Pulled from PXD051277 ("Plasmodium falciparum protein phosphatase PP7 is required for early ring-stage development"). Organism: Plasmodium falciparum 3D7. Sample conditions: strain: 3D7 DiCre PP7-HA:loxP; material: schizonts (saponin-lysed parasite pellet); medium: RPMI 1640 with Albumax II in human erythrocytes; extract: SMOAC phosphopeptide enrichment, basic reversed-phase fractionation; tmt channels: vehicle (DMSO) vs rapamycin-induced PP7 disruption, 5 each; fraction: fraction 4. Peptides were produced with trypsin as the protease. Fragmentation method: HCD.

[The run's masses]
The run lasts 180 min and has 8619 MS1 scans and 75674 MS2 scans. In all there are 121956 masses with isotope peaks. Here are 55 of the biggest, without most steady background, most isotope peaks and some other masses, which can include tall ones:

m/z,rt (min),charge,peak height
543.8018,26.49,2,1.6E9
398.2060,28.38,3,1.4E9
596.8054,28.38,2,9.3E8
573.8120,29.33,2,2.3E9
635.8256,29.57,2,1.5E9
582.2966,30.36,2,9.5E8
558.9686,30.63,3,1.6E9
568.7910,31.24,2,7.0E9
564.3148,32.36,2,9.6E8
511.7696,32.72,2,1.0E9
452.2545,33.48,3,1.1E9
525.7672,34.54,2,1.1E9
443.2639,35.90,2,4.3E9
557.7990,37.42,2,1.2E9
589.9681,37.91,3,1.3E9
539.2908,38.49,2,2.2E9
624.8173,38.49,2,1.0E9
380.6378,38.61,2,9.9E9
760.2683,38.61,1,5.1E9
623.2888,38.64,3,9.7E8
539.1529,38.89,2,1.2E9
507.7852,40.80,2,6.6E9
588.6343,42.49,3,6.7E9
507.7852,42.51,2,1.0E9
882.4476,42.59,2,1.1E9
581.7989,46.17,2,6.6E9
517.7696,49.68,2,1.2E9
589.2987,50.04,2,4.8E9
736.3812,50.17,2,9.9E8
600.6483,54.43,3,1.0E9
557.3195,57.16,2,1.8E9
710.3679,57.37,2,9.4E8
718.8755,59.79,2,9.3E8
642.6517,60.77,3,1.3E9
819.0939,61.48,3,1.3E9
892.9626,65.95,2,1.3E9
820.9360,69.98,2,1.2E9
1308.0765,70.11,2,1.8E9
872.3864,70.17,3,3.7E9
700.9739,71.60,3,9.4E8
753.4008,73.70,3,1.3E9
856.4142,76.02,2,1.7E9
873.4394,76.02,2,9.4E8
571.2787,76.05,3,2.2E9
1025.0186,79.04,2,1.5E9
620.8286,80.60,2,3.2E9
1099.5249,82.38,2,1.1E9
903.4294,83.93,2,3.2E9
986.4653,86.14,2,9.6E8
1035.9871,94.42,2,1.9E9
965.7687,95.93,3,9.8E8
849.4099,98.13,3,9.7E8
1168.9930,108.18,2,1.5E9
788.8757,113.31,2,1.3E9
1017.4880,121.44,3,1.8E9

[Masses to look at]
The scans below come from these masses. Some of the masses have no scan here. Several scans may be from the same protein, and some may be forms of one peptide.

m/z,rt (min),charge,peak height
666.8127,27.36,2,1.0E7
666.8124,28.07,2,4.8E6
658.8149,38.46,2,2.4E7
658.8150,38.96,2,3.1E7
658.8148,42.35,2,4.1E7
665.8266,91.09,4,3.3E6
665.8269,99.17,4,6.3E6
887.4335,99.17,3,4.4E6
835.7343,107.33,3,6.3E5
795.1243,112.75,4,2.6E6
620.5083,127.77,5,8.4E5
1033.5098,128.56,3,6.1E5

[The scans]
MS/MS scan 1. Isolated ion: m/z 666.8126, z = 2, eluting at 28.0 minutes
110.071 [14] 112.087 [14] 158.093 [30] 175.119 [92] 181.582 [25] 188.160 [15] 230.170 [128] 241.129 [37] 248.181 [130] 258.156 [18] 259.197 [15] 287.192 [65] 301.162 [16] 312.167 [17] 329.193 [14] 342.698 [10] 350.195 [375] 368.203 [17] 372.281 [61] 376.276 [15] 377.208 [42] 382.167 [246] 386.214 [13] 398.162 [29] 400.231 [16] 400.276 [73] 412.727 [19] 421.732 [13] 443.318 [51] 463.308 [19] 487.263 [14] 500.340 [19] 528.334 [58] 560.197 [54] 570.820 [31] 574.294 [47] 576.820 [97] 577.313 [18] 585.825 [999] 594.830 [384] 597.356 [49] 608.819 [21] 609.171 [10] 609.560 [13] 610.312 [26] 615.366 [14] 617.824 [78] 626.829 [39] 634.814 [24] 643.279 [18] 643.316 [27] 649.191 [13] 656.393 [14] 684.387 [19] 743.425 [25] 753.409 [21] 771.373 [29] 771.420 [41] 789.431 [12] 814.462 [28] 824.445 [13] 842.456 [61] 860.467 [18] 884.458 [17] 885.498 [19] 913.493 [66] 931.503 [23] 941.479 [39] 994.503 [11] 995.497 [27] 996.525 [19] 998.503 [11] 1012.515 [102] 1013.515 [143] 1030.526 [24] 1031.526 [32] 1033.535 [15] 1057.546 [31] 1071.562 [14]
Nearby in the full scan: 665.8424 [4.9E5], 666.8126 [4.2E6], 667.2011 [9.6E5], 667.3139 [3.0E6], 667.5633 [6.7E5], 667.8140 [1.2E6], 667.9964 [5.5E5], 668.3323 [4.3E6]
Assigned peaks: 112.087 -> R-NH3 immonium | 158.093 -> y1-NH3 | 175.119 -> y1 | 230.170 -> cleaved tag | 258.156 -> y2-CH4SO | 259.197 -> a1 | 287.192 -> b1 | 329.193 -> y3-CH4SO | 372.281 -> a2 | 400.231 -> y4-CH4SO | 400.276 -> b2 | 487.263 -> y5-CH4SO | 500.340 -> a3 | 528.334 -> b3 | 597.356 -> b4-H2O | 615.366 -> b4 | 617.824 -> prec-H3PO4^2+ | 634.814 -> prec-CH4SO^2+ | 684.387 -> b5-H3PO4 | 771.420 -> b6-H3PO4 | 842.456 -> b7-H3PO4 | 913.493 -> b8-H3PO4
Putative peptide: (+229.16)-GLQSS(+79.97)SAAM(+15.99)R
Match probability: 70%
Other candidates: (+229.16)-GLQSSS(+79.97)AAM(+15.99)R - 20%; (+229.16)-GLQS(+79.97)SSAAM(+15.99)R - 10%
The doubt is over which residue is modified.
From: V-type proton ATPase subunit a, putative (PF3D7_0806800, Q8IAQ8)

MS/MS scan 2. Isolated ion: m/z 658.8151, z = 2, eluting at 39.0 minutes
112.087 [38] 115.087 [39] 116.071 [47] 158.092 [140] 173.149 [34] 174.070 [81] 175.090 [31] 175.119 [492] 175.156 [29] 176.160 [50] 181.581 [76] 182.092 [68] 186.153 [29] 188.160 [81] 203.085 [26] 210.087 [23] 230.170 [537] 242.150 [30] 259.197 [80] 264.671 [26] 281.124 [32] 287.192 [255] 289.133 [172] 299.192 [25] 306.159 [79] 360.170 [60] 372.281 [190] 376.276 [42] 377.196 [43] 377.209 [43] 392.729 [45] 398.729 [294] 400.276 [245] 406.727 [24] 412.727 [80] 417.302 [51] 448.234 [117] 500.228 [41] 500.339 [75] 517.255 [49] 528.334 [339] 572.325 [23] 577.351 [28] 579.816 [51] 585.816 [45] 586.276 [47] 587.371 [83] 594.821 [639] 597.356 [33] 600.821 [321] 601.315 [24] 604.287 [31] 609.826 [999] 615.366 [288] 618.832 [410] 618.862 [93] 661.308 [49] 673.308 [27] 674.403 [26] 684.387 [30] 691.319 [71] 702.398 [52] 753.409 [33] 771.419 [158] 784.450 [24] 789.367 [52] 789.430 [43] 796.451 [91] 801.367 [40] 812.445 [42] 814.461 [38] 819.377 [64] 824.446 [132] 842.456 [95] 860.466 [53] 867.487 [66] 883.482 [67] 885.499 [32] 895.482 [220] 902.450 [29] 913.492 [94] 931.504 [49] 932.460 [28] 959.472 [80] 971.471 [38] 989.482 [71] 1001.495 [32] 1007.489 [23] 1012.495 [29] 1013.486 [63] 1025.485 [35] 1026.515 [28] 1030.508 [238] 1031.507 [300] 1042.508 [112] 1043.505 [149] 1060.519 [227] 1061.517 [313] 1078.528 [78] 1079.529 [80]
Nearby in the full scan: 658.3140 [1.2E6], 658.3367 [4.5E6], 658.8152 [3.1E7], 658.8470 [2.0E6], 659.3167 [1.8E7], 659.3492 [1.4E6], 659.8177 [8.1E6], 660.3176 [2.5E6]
Assigned peaks: 112.087 -> R-NH3 immonium | 158.092 -> y1-NH3 | 175.119 -> y1 | 230.170 -> cleaved tag | 259.197 -> a1 | 287.192 -> b1 | 289.133 -> y2-NH3 | 306.159 -> y2 | 360.170 -> y3-NH3 | 372.281 -> a2 | 377.196 -> y3 | 400.276 -> b2 | 448.234 -> y4 | 500.339 -> a3 | 517.255 -> y5-H3PO4 | 528.334 -> b3 | 587.371 -> a4 | 597.356 -> b4-H2O | 604.287 -> y6-H3PO4 | 609.826 -> prec-H3PO4^2+ | 615.366 -> b4 | 674.403 -> a5 | 684.387 -> b5-H2O | 691.319 -> y7-H3PO4 | 702.398 -> b5 | 771.419 -> b6-H3PO4 | 819.377 -> y8-H3PO4 | 842.456 -> b7-H3PO4 | 913.492 -> b8-H3PO4 | 932.460 -> y9-H3PO4
Putative peptide: (+229.16)-GLQSSS(+79.97)AAMR
Match probability: 98%
From: V-type proton ATPase subunit a, putative (PF3D7_0806800, Q8IAQ8)

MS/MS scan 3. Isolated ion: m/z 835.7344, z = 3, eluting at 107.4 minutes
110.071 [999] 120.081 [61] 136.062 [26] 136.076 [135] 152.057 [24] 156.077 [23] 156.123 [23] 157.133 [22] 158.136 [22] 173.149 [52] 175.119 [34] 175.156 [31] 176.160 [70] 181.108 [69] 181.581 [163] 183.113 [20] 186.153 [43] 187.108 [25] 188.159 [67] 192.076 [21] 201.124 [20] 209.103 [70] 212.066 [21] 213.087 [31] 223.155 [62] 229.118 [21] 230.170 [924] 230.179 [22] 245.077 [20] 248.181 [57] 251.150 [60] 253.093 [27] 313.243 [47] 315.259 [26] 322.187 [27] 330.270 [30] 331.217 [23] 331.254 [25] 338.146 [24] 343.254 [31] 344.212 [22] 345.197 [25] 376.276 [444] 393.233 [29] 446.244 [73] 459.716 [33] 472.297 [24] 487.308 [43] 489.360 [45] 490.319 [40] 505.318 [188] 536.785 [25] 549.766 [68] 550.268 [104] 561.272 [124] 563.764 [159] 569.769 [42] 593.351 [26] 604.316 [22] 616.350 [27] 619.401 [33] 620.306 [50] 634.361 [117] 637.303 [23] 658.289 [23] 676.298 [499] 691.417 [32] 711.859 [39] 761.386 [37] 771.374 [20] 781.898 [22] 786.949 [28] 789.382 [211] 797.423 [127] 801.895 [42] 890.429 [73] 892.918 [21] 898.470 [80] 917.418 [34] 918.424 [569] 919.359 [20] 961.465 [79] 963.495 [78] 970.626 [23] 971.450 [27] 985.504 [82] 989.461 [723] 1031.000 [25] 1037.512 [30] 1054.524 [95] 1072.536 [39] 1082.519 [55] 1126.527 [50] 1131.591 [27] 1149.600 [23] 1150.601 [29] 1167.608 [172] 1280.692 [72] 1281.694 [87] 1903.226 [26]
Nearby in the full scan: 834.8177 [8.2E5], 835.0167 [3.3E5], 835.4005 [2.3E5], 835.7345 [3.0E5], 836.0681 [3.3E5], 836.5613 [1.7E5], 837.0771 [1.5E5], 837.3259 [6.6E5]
Assigned peaks: 110.071 -> H immonium | 136.076 -> Y immonium | 181.108 -> int AH-CO | 201.124 -> int DI-CO | 209.103 -> int AH | 223.155 -> int HL-CO | 229.118 -> int DI | 230.170 -> cleaved tag | 251.150 -> int HL | 322.187 -> int AHL | 331.217 -> b1 | 338.146 -> int EAH | 376.276 -> y1 | 446.244 -> b2 | 487.308 -> y2-H2O | 505.318 -> y2 | 561.272 -> b3 | 563.764 -> b8^2+ | 616.350 -> y3-H2O | 620.306 -> b9^2+ | 634.361 -> y3 | 658.289 -> b4-H2O | 676.298 -> b4 | 761.386 -> a5 | 771.374 -> b5-H2O | 789.382 -> b5 | 797.423 -> y4 | 890.429 -> a6 | 898.470 -> y5 | 918.424 -> b6 | 961.465 -> a7 | 971.450 -> b7-H2O | 985.504 -> y6 | 989.461 -> b7 | 1054.524 -> y7-H3PO4 | 1126.527 -> b8 | 1167.608 -> y8-H3PO4 | 1280.692 -> y9-H3PO4 | 1281.694 -> y9-H3PO4 isotope
Putative peptide: (+229.16)-TDDDIEAHLLS(+79.97)STYEEK(+229.16) via the M+1 peak
Match probability: 98%
From: V-type proton ATPase subunit a, putative (PF3D7_0806800, Q8IAQ8)

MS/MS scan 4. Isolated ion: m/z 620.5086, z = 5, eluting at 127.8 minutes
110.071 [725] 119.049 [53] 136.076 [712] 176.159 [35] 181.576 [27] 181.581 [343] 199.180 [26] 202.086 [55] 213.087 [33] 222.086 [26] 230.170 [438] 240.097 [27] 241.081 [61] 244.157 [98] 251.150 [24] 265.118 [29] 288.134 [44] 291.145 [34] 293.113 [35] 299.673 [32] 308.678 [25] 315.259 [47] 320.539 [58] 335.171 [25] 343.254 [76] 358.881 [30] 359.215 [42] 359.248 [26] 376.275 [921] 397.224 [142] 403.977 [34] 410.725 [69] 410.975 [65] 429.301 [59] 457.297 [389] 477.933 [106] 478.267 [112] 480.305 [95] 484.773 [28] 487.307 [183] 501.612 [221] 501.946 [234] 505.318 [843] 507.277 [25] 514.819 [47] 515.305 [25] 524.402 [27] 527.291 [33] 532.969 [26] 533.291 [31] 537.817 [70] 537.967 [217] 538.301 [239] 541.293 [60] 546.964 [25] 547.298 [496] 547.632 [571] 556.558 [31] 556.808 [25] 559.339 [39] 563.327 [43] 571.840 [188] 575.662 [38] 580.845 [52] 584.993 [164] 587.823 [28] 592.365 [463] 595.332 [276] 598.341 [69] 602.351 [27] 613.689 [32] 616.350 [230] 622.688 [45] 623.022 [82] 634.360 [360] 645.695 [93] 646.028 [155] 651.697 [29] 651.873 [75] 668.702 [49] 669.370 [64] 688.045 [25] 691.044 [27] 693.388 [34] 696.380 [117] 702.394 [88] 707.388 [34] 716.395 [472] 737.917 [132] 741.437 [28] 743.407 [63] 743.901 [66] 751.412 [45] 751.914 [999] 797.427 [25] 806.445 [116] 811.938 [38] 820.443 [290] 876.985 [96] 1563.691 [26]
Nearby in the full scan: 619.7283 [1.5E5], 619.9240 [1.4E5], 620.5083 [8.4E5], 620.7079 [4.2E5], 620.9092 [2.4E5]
Assigned peaks: 110.071 -> H immonium | 136.076 -> Y immonium | 230.170 -> cleaved tag | 244.157 -> y2-H2O^2+ | 251.150 -> int HL | 265.118 -> int TY | 293.113 -> int YE | 308.678 -> y3-H2O^2+ | 320.539 -> b4^3+ | 358.881 -> b5^3+ | 359.215 -> b5^3+ isotope | 359.248 -> y1-NH3 | 376.275 -> y1 | 397.224 -> b6^3+ | 477.933 -> b8^3+ | 478.267 -> b8^3+ isotope | 480.305 -> b4^2+ | 487.307 -> y2-H2O | 501.612 -> b9^3+ | 501.946 -> b9^3+ isotope | 505.318 -> y2 | 537.817 -> b5^2+ | 547.298 -> b10^3+ | 547.632 -> b10^3+ isotope | 584.993 -> b11^3+ | 595.332 -> b6^2+ | 616.350 -> y3-H2O | 622.688 -> b12^3+ | 623.022 -> b12^3+ isotope | 634.360 -> y3 | 651.873 -> b7^2+ | 707.388 -> b8-H2O^2+ | 716.395 -> b8^2+ | 743.407 -> b9-NH3^2+ | 751.914 -> b9^2+ | 797.427 -> y4 | 811.938 -> b10-NH3^2+ | 820.443 -> b10^2+ | 876.985 -> b11^2+
Putative peptide: (+229.16)-K(+229.16)RTDDDIEAHLLS(+79.97)S(+79.97)TYEEK(+229.16) via the M+1 peak
Match probability: 55%
Other candidates: (+229.16)-K(+229.16)RTDDDIEAHLLS(+79.97)ST(+79.97)YEEK(+229.16) via the M+1 peak - 20%; (+229.16)-K(+229.16)RTDDDIEAHLLSS(+79.97)T(+79.97)YEEK(+229.16) via the M+1 peak - 15%
The doubt is over which residue is modified.
From: V-type proton ATPase subunit a, putative (PF3D7_0806800, Q8IAQ8)

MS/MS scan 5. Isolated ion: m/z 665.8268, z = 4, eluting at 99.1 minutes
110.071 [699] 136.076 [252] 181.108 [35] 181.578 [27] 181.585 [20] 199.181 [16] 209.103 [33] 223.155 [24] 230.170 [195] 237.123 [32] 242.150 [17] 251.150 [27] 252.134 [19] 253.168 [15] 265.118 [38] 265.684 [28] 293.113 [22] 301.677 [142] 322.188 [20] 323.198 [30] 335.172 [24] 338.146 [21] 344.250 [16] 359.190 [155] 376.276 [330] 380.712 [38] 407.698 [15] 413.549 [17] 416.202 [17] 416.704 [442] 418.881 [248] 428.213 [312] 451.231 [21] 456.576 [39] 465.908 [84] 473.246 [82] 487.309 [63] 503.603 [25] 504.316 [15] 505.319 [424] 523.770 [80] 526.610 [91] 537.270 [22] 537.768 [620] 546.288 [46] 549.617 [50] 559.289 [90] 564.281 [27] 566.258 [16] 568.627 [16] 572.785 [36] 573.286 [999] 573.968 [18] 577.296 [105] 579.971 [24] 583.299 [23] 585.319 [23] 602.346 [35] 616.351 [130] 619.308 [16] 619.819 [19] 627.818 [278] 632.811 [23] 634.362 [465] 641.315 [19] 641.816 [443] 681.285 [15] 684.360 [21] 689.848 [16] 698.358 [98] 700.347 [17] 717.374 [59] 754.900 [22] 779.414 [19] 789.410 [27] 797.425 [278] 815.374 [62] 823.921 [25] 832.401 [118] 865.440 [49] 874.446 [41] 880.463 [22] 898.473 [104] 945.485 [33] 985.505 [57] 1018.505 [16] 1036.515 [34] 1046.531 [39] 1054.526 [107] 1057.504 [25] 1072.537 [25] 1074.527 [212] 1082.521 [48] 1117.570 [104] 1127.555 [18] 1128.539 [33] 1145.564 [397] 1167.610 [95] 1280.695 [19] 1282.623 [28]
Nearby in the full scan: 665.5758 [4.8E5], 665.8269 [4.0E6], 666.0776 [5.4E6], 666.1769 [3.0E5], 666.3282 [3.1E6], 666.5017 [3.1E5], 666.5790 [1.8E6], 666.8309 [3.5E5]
Assigned peaks: 110.071 -> H immonium | 136.076 -> Y immonium | 181.108 -> int AH-CO | 209.103 -> int AH | 223.155 -> int HL-CO | 230.170 -> cleaved tag | 237.123 -> int TY-CO | 251.150 -> int HL | 265.118 -> int TY | 293.113 -> int YE | 301.677 -> b3^2+ | 322.188 -> int AHL | 338.146 -> int EAH | 359.190 -> b4^2+ | 376.276 -> y1 | 407.698 -> b5-H2O^2+ | 416.704 -> b5^2+ | 428.213 -> b9^3+ | 451.231 -> int IEAH | 465.908 -> b10^3+ | 473.246 -> b6^2+ | 487.309 -> y2-H2O | 503.603 -> b11^3+ | 505.319 -> y2 | 537.768 -> b7^2+ | 564.281 -> b8-H2O^2+ | 573.286 -> b8^2+ | 585.319 -> b3-NH3 | 602.346 -> b3 | 616.351 -> y3-H2O | 632.811 -> b9-H2O^2+ | 634.362 -> y3 | 641.816 -> b9^2+ | 698.358 -> b10^2+ | 700.347 -> b4-NH3 | 717.374 -> b4 | 754.900 -> b11^2+ | 779.414 -> y4-H2O | 789.410 -> b12-H3PO4^2+ | 797.425 -> y4 | 815.374 -> b5-NH3 | 832.401 -> b5 | 880.463 -> y5-H2O | 898.473 -> y5 | 945.485 -> b6 | 985.505 -> y6 | 1046.531 -> a7 | 1054.526 -> y7-H3PO4 | 1057.504 -> b7-NH3 | 1074.527 -> b7 | 1117.570 -> a8 | 1127.555 -> b8-H2O | 1128.539 -> b8-NH3 | 1145.564 -> b8 | 1167.610 -> y8-H3PO4 | 1280.695 -> y9-H3PO4 | 1282.623 -> b9
Putative peptide: (+229.16)-RTDDDIEAHLLS(+79.97)STYEEK(+229.16)
Match probability: 98%
From: V-type proton ATPase subunit a, putative (PF3D7_0806800, Q8IAQ8)

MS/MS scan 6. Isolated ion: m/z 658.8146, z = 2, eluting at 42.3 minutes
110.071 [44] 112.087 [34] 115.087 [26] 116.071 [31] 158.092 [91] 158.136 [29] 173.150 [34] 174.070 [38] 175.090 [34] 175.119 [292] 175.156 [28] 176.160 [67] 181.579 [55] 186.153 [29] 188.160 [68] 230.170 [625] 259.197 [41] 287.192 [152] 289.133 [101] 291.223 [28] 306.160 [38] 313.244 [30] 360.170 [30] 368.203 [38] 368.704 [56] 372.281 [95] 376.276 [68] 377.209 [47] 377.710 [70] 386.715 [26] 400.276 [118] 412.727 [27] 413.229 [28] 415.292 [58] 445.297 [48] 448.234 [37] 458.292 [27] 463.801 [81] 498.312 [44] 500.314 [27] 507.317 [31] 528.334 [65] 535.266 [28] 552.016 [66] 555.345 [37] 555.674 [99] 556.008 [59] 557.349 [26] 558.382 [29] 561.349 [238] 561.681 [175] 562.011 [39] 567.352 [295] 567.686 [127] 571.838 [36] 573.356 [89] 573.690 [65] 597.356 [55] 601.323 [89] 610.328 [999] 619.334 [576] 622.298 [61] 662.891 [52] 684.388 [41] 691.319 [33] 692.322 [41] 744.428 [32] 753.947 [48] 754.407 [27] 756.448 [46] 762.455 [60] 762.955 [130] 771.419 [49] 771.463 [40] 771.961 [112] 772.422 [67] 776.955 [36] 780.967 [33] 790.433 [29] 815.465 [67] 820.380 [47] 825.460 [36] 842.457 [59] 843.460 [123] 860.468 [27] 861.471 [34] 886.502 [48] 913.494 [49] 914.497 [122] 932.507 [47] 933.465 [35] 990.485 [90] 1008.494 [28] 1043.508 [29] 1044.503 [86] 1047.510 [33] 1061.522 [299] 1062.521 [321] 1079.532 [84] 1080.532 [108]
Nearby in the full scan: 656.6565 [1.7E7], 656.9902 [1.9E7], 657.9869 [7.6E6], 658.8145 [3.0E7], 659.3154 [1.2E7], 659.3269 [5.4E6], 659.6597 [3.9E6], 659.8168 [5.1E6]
Same precursor as scan 2, but 3 min later. A modification may sit on another residue here, which would move the fragments between the two sites. Shared peaks include scan 2's b1, b2, b3, y1, y2 and y4.
Assigned peaks: 112.087 -> R-NH3 immonium | 158.092 -> y1-NH3 | 175.119 -> y1 | 230.170 -> cleaved tag | 259.197 -> a1 | 287.192 -> b1 | 289.133 -> y2-NH3 | 306.160 -> y2 | 360.170 -> y3-NH3 | 372.281 -> a2 | 400.276 -> b2 | 448.234 -> y4 | 528.334 -> b3 | 535.266 -> y5 | 597.356 -> b4-H3PO4 | 622.298 -> y6 | 684.388 -> b5-H3PO4 | 691.319 -> y7-H3PO4 | 771.419 -> b6-H3PO4 | 842.457 -> b7-H3PO4 | 913.494 -> b8-H3PO4
Putative peptide: (+229.16)-GLQS(+79.97)SSAAMR
Match probability: 98%
From: V-type proton ATPase subunit a, putative (PF3D7_0806800, Q8IAQ8)

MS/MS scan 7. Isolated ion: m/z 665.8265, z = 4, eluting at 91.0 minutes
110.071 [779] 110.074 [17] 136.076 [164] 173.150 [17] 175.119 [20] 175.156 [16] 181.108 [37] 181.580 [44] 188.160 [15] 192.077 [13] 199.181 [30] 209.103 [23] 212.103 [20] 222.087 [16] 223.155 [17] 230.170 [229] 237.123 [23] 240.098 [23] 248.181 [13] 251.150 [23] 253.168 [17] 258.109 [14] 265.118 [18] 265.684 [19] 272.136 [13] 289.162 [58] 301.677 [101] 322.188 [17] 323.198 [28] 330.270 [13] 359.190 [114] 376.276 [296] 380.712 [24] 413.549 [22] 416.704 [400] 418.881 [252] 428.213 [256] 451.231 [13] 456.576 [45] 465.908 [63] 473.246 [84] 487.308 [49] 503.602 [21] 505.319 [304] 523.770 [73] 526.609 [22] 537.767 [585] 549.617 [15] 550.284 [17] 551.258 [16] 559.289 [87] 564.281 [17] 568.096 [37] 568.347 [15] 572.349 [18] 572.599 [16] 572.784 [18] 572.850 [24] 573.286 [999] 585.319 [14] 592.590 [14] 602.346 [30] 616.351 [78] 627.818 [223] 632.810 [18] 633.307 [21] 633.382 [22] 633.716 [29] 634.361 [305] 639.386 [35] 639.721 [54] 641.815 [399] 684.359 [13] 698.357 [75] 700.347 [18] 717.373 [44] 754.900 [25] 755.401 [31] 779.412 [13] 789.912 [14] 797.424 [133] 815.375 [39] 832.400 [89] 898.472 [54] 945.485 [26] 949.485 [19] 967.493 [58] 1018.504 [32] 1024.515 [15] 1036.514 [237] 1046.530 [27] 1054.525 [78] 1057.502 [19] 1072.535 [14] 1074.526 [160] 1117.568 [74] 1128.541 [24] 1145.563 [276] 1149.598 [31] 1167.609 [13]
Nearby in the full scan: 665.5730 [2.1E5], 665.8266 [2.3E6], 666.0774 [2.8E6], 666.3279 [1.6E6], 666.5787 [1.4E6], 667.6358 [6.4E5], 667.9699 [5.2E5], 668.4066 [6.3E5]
The same precursor as scan 5, but 8 min earlier. A modification may sit on another residue here, which would move the fragments between the two sites. The peaks in common include scan 5's b10^3+, b11^2+, b11^3+, y1, y2, y3, y4 and y5.
Assigned peaks: 110.071 -> H immonium | 136.076 -> Y immonium | 181.108 -> int AH-CO | 209.103 -> int AH | 223.155 -> int HL-CO | 230.170 -> cleaved tag | 237.123 -> int TY-CO | 251.150 -> int HL | 265.118 -> int TY | 301.677 -> b3^2+ | 322.188 -> int AHL | 359.190 -> b4^2+ | 376.276 -> y1 | 416.704 -> b5^2+ | 428.213 -> b9^3+ | 451.231 -> int IEAH | 465.908 -> b10^3+ | 473.246 -> b6^2+ | 487.308 -> y2-H2O | 503.602 -> b11^3+ | 505.319 -> y2 | 537.767 -> b7^2+ | 564.281 -> b8-H2O^2+ | 573.286 -> b8^2+ | 585.319 -> b3-NH3 | 602.346 -> b3 | 616.351 -> y3-H2O | 632.810 -> b9-H2O^2+ | 633.307 -> b9-H2O^2+ isotope | 634.361 -> y3 | 641.815 -> b9^2+ | 698.357 -> b10^2+ | 700.347 -> b4-NH3 | 717.373 -> b4 | 754.900 -> b11^2+ | 755.401 -> b11^2+ isotope | 779.412 -> y4-H2O | 797.424 -> y4 | 815.375 -> b5-NH3 | 832.400 -> b5 | 898.472 -> y5 | 945.485 -> b6 | 967.493 -> y6-H3PO4 | 1046.530 -> a7 | 1054.525 -> y7-H3PO4 | 1057.502 -> b7-NH3 | 1074.526 -> b7 | 1117.568 -> a8 | 1128.541 -> b8-NH3 | 1145.563 -> b8 | 1167.609 -> y8-H3PO4
Putative peptide: (+229.16)-RTDDDIEAHLLSS(+79.97)TYEEK(+229.16)
Match probability: 65%
Other candidates: (+229.16)-RTDDDIEAHLLS(+79.97)STYEEK(+229.16) - 30%
The doubt is over which residue is modified.
From: V-type proton ATPase subunit a, putative (PF3D7_0806800, Q8IAQ8)

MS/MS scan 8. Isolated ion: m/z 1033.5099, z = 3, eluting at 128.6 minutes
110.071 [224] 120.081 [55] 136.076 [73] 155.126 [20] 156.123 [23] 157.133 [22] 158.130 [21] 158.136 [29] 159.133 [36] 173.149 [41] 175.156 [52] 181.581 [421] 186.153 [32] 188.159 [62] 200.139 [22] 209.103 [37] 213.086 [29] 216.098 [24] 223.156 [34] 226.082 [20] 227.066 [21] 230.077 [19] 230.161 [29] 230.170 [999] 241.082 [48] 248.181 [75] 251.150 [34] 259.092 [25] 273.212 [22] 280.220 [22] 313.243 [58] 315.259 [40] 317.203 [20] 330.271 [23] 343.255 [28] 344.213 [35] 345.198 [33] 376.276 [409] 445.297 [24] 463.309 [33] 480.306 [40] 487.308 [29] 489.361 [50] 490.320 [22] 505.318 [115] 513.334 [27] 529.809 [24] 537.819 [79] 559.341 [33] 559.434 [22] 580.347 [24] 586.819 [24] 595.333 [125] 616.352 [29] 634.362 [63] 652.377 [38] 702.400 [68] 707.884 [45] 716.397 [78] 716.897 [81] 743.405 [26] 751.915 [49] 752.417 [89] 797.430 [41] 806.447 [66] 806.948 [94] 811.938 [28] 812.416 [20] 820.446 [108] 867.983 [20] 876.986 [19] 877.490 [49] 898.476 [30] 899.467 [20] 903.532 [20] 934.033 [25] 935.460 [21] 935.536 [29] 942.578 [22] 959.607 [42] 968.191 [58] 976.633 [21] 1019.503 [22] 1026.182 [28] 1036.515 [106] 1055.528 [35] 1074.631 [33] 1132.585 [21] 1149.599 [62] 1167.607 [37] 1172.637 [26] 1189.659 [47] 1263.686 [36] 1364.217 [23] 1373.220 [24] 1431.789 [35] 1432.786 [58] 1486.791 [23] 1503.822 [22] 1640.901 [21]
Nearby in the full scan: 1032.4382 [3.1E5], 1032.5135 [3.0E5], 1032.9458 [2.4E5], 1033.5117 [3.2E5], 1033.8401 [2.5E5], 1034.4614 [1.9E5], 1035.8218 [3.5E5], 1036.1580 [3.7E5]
Assigned peaks: 110.071 -> H immonium | 136.076 -> Y immonium | 230.170 -> cleaved tag | 376.276 -> y1 | 480.306 -> b4^2+ | 487.308 -> y2-H2O | 505.318 -> y2 | 537.819 -> b5^2+ | 559.434 -> a1 | 586.819 -> b6-NH3^2+ | 595.333 -> b6^2+ | 616.352 -> y3-H2O | 634.362 -> y3 | 707.884 -> b8-NH3^2+ | 716.397 -> b8^2+ | 716.897 -> b8^2+ isotope | 743.405 -> b9-NH3^2+ | 751.915 -> b9^2+ | 752.417 -> b9^2+ isotope | 797.430 -> y4 | 811.938 -> b10-NH3^2+ | 820.446 -> b10^2+ | 867.983 -> b11-H2O^2+ | 876.986 -> b11^2+ | 877.490 -> b11^2+ isotope | 898.476 -> y5 | 942.578 -> b4-NH3 | 959.607 -> b4 | 1074.631 -> b5 | 1172.637 -> b6-NH3 | 1189.659 -> b6 | 1431.789 -> b8 | 1432.786 -> b8 isotope
Putative peptide: (+229.16)-K(+229.16)RTDDDIEAHLLS(+79.97)S(+79.97)TYEEK(+229.16) via the M+1 peak
Match probability: 90%
From: V-type proton ATPase subunit a, putative (PF3D7_0806800, Q8IAQ8)

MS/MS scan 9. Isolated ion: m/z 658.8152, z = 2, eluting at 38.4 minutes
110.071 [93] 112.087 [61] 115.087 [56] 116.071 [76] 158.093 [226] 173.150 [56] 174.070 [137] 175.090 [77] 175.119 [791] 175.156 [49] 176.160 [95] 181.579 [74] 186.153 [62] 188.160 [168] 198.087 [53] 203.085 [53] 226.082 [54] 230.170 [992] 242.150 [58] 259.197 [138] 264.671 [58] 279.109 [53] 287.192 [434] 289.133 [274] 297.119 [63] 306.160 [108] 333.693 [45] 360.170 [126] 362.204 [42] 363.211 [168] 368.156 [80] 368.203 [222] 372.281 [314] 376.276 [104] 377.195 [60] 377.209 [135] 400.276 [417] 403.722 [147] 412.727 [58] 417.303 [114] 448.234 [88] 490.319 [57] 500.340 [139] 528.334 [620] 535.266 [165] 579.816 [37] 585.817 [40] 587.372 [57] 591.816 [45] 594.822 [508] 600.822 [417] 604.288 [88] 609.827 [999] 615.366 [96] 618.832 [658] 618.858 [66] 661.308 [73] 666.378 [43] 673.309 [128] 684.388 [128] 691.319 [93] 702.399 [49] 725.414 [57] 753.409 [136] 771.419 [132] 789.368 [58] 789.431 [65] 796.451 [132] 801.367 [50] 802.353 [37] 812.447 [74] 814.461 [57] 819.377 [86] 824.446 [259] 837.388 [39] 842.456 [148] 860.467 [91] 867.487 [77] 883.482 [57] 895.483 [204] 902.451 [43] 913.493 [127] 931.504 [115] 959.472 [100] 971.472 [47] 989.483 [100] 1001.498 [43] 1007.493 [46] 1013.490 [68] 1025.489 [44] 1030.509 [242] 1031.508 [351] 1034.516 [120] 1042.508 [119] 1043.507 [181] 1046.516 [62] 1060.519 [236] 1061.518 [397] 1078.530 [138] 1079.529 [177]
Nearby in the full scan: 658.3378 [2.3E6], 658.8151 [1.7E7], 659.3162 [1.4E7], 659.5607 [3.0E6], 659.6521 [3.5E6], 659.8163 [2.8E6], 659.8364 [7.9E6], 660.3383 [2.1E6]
Same precursor as scan 2. A modification may sit on another residue here, which would move the fragments between the two sites. Shared peaks include scan 2's b1, b2, b3, b4, y1, y2, y3 and y4.
Assigned peaks: 112.087 -> R-NH3 immonium | 158.093 -> y1-NH3 | 175.119 -> y1 | 230.170 -> cleaved tag | 259.197 -> a1 | 287.192 -> b1 | 289.133 -> y2-NH3 | 306.160 -> y2 | 360.170 -> y3-NH3 | 372.281 -> a2 | 377.195 -> y3 | 400.276 -> b2 | 448.234 -> y4 | 500.340 -> a3 | 528.334 -> b3 | 535.266 -> y5 | 587.372 -> a4 | 604.288 -> y6-H3PO4 | 609.827 -> prec-H3PO4^2+ | 615.366 -> b4 | 684.388 -> b5-H3PO4 | 691.319 -> y7-H3PO4 | 771.419 -> b6-H3PO4 | 819.377 -> y8-H3PO4 | 842.456 -> b7-H3PO4 | 913.493 -> b8-H3PO4
Putative peptide: (+229.16)-GLQSS(+79.97)SAAMR
Match probability: 80%
Other candidates: (+229.16)-GLQSSS(+79.97)AAMR - 20%
The doubt is over which residue is modified.
From: V-type proton ATPase subunit a, putative (PF3D7_0806800, Q8IAQ8)

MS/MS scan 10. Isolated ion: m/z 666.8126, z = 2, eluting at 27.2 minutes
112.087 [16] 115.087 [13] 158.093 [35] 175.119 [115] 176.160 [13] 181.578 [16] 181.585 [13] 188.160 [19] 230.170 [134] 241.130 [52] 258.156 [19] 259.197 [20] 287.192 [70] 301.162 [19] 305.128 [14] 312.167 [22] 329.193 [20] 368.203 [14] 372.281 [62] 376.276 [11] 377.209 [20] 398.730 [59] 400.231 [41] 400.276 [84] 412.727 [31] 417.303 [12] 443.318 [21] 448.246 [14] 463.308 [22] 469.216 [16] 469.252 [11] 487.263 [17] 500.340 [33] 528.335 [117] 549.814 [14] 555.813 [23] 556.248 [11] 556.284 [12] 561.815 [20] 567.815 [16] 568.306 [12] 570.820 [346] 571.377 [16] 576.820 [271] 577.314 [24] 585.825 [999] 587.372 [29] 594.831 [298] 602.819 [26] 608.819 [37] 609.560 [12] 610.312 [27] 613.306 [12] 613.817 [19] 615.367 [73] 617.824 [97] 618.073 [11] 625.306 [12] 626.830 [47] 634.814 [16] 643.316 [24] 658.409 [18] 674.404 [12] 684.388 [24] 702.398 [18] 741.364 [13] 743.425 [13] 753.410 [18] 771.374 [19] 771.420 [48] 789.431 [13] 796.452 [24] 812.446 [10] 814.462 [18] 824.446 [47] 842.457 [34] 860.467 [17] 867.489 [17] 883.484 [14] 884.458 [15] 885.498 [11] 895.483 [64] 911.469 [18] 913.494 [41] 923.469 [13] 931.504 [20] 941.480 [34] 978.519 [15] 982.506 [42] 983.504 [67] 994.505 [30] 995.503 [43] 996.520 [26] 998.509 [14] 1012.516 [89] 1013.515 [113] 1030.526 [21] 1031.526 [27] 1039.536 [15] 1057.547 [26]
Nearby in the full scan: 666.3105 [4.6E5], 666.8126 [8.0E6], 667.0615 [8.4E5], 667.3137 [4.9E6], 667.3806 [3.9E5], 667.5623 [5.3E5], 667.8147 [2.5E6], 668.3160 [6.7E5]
Relative to scan 2, the neutral mass is about 15.99 Da heavier. Recurring here: scan 2's b1, b2, b3, b4, b5 and y1.
Assigned peaks: 112.087 -> R-NH3 immonium | 158.093 -> y1-NH3 | 175.119 -> y1 | 230.170 -> cleaved tag | 258.156 -> y2-CH4SO | 259.197 -> a1 | 287.192 -> b1 | 305.128 -> y2-NH3 | 329.193 -> y3-CH4SO | 372.281 -> a2 | 400.231 -> y4-CH4SO | 400.276 -> b2 | 500.340 -> a3 | 528.335 -> b3 | 587.372 -> a4 | 615.367 -> b4 | 617.824 -> prec-H3PO4^2+ | 634.814 -> prec-CH4SO^2+ | 674.404 -> a5 | 684.388 -> b5-H2O | 702.398 -> b5 | 771.420 -> b6-H3PO4 | 842.457 -> b7-H3PO4 | 913.494 -> b8-H3PO4
Putative peptide: (+229.16)-GLQSSS(+79.97)AAM(+15.99)R
Match probability: 85%
Other candidates: (+229.16)-GLQSS(+79.97)SAAM(+15.99)R - 15%
The doubt is over which residue is modified.
From: V-type proton ATPase subunit a, putative (PF3D7_0806800, Q8IAQ8)

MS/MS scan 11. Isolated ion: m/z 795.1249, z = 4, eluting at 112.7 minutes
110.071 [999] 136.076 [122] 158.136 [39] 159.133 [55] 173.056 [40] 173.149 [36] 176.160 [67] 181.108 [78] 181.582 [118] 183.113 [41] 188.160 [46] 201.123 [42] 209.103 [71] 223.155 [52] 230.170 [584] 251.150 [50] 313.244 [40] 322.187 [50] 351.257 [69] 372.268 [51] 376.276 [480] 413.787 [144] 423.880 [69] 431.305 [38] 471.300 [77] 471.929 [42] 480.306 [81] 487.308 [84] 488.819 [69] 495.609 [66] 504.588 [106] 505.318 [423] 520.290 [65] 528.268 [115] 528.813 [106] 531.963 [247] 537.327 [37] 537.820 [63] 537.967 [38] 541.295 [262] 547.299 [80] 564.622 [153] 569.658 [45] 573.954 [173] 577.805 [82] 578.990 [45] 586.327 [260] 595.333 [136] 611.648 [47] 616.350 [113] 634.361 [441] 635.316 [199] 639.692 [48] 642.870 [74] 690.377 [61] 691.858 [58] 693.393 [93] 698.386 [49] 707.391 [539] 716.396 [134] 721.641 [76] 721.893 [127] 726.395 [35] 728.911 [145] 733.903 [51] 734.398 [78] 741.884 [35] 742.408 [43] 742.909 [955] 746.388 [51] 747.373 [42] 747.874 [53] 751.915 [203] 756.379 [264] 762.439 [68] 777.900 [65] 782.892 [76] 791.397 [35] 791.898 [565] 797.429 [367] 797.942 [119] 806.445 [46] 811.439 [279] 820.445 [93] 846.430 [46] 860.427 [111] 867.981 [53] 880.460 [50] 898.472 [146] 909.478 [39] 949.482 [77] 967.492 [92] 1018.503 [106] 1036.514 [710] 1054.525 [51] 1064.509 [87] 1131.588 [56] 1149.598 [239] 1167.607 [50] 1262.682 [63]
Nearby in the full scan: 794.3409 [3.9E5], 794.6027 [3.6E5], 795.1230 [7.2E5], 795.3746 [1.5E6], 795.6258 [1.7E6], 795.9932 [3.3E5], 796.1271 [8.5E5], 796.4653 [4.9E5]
Assigned peaks: nothing assigned
Putative peptide: not identified

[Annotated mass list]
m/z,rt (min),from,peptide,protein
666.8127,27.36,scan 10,(+229.16)-GLQSSS(+79.97)AAM(+15.99)R (site uncertain),"V-type proton ATPase subunit a, putative (Q8IAQ8)"
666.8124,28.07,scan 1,(+229.16)-GLQSS(+79.97)SAAM(+15.99)R (site uncertain),"V-type proton ATPase subunit a, putative (Q8IAQ8)"
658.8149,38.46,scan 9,(+229.16)-GLQSS(+79.97)SAAMR (site uncertain),"V-type proton ATPase subunit a, putative (Q8IAQ8)"
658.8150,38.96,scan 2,(+229.16)-GLQSSS(+79.97)AAMR,"V-type proton ATPase subunit a, putative (Q8IAQ8)"
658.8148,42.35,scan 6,(+229.16)-GLQS(+79.97)SSAAMR,"V-type proton ATPase subunit a, putative (Q8IAQ8)"
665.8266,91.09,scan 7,(+229.16)-RTDDDIEAHLLSS(+79.97)TYEEK(+229.16) (site uncertain),"V-type proton ATPase subunit a, putative (Q8IAQ8)"
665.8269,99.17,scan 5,(+229.16)-RTDDDIEAHLLS(+79.97)STYEEK(+229.16),"V-type proton ATPase subunit a, putative (Q8IAQ8)"
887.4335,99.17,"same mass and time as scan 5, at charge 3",(+229.16)-RTDDDIEAHLLS(+79.97)STYEEK(+229.16),"V-type proton ATPase subunit a, putative (Q8IAQ8)"
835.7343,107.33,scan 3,(+229.16)-TDDDIEAHLLS(+79.97)STYEEK(+229.16) via the M+1 peak,"V-type proton ATPase subunit a, putative (Q8IAQ8)"
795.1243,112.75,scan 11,not assigned,-
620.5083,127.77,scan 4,(+229.16)-K(+229.16)RTDDDIEAHLLS(+79.97)S(+79.97)TYEEK(+229.16) via the M+1 peak (site uncertain),"V-type proton ATPase subunit a, putative (Q8IAQ8)"
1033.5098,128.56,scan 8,(+229.16)-K(+229.16)RTDDDIEAHLLS(+79.97)S(+79.97)TYEEK(+229.16) via the M+1 peak,"V-type proton ATPase subunit a, putative (Q8IAQ8)"

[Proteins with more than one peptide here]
- Scans 1, 2, 3, 4, 5, 6, 7, 8, 9 and 10: 4 peptides of V-type proton ATPase subunit a, putative (PF3D7_0806800, Q8IAQ8). These scans cover residues 888-916 of its 1053 residues.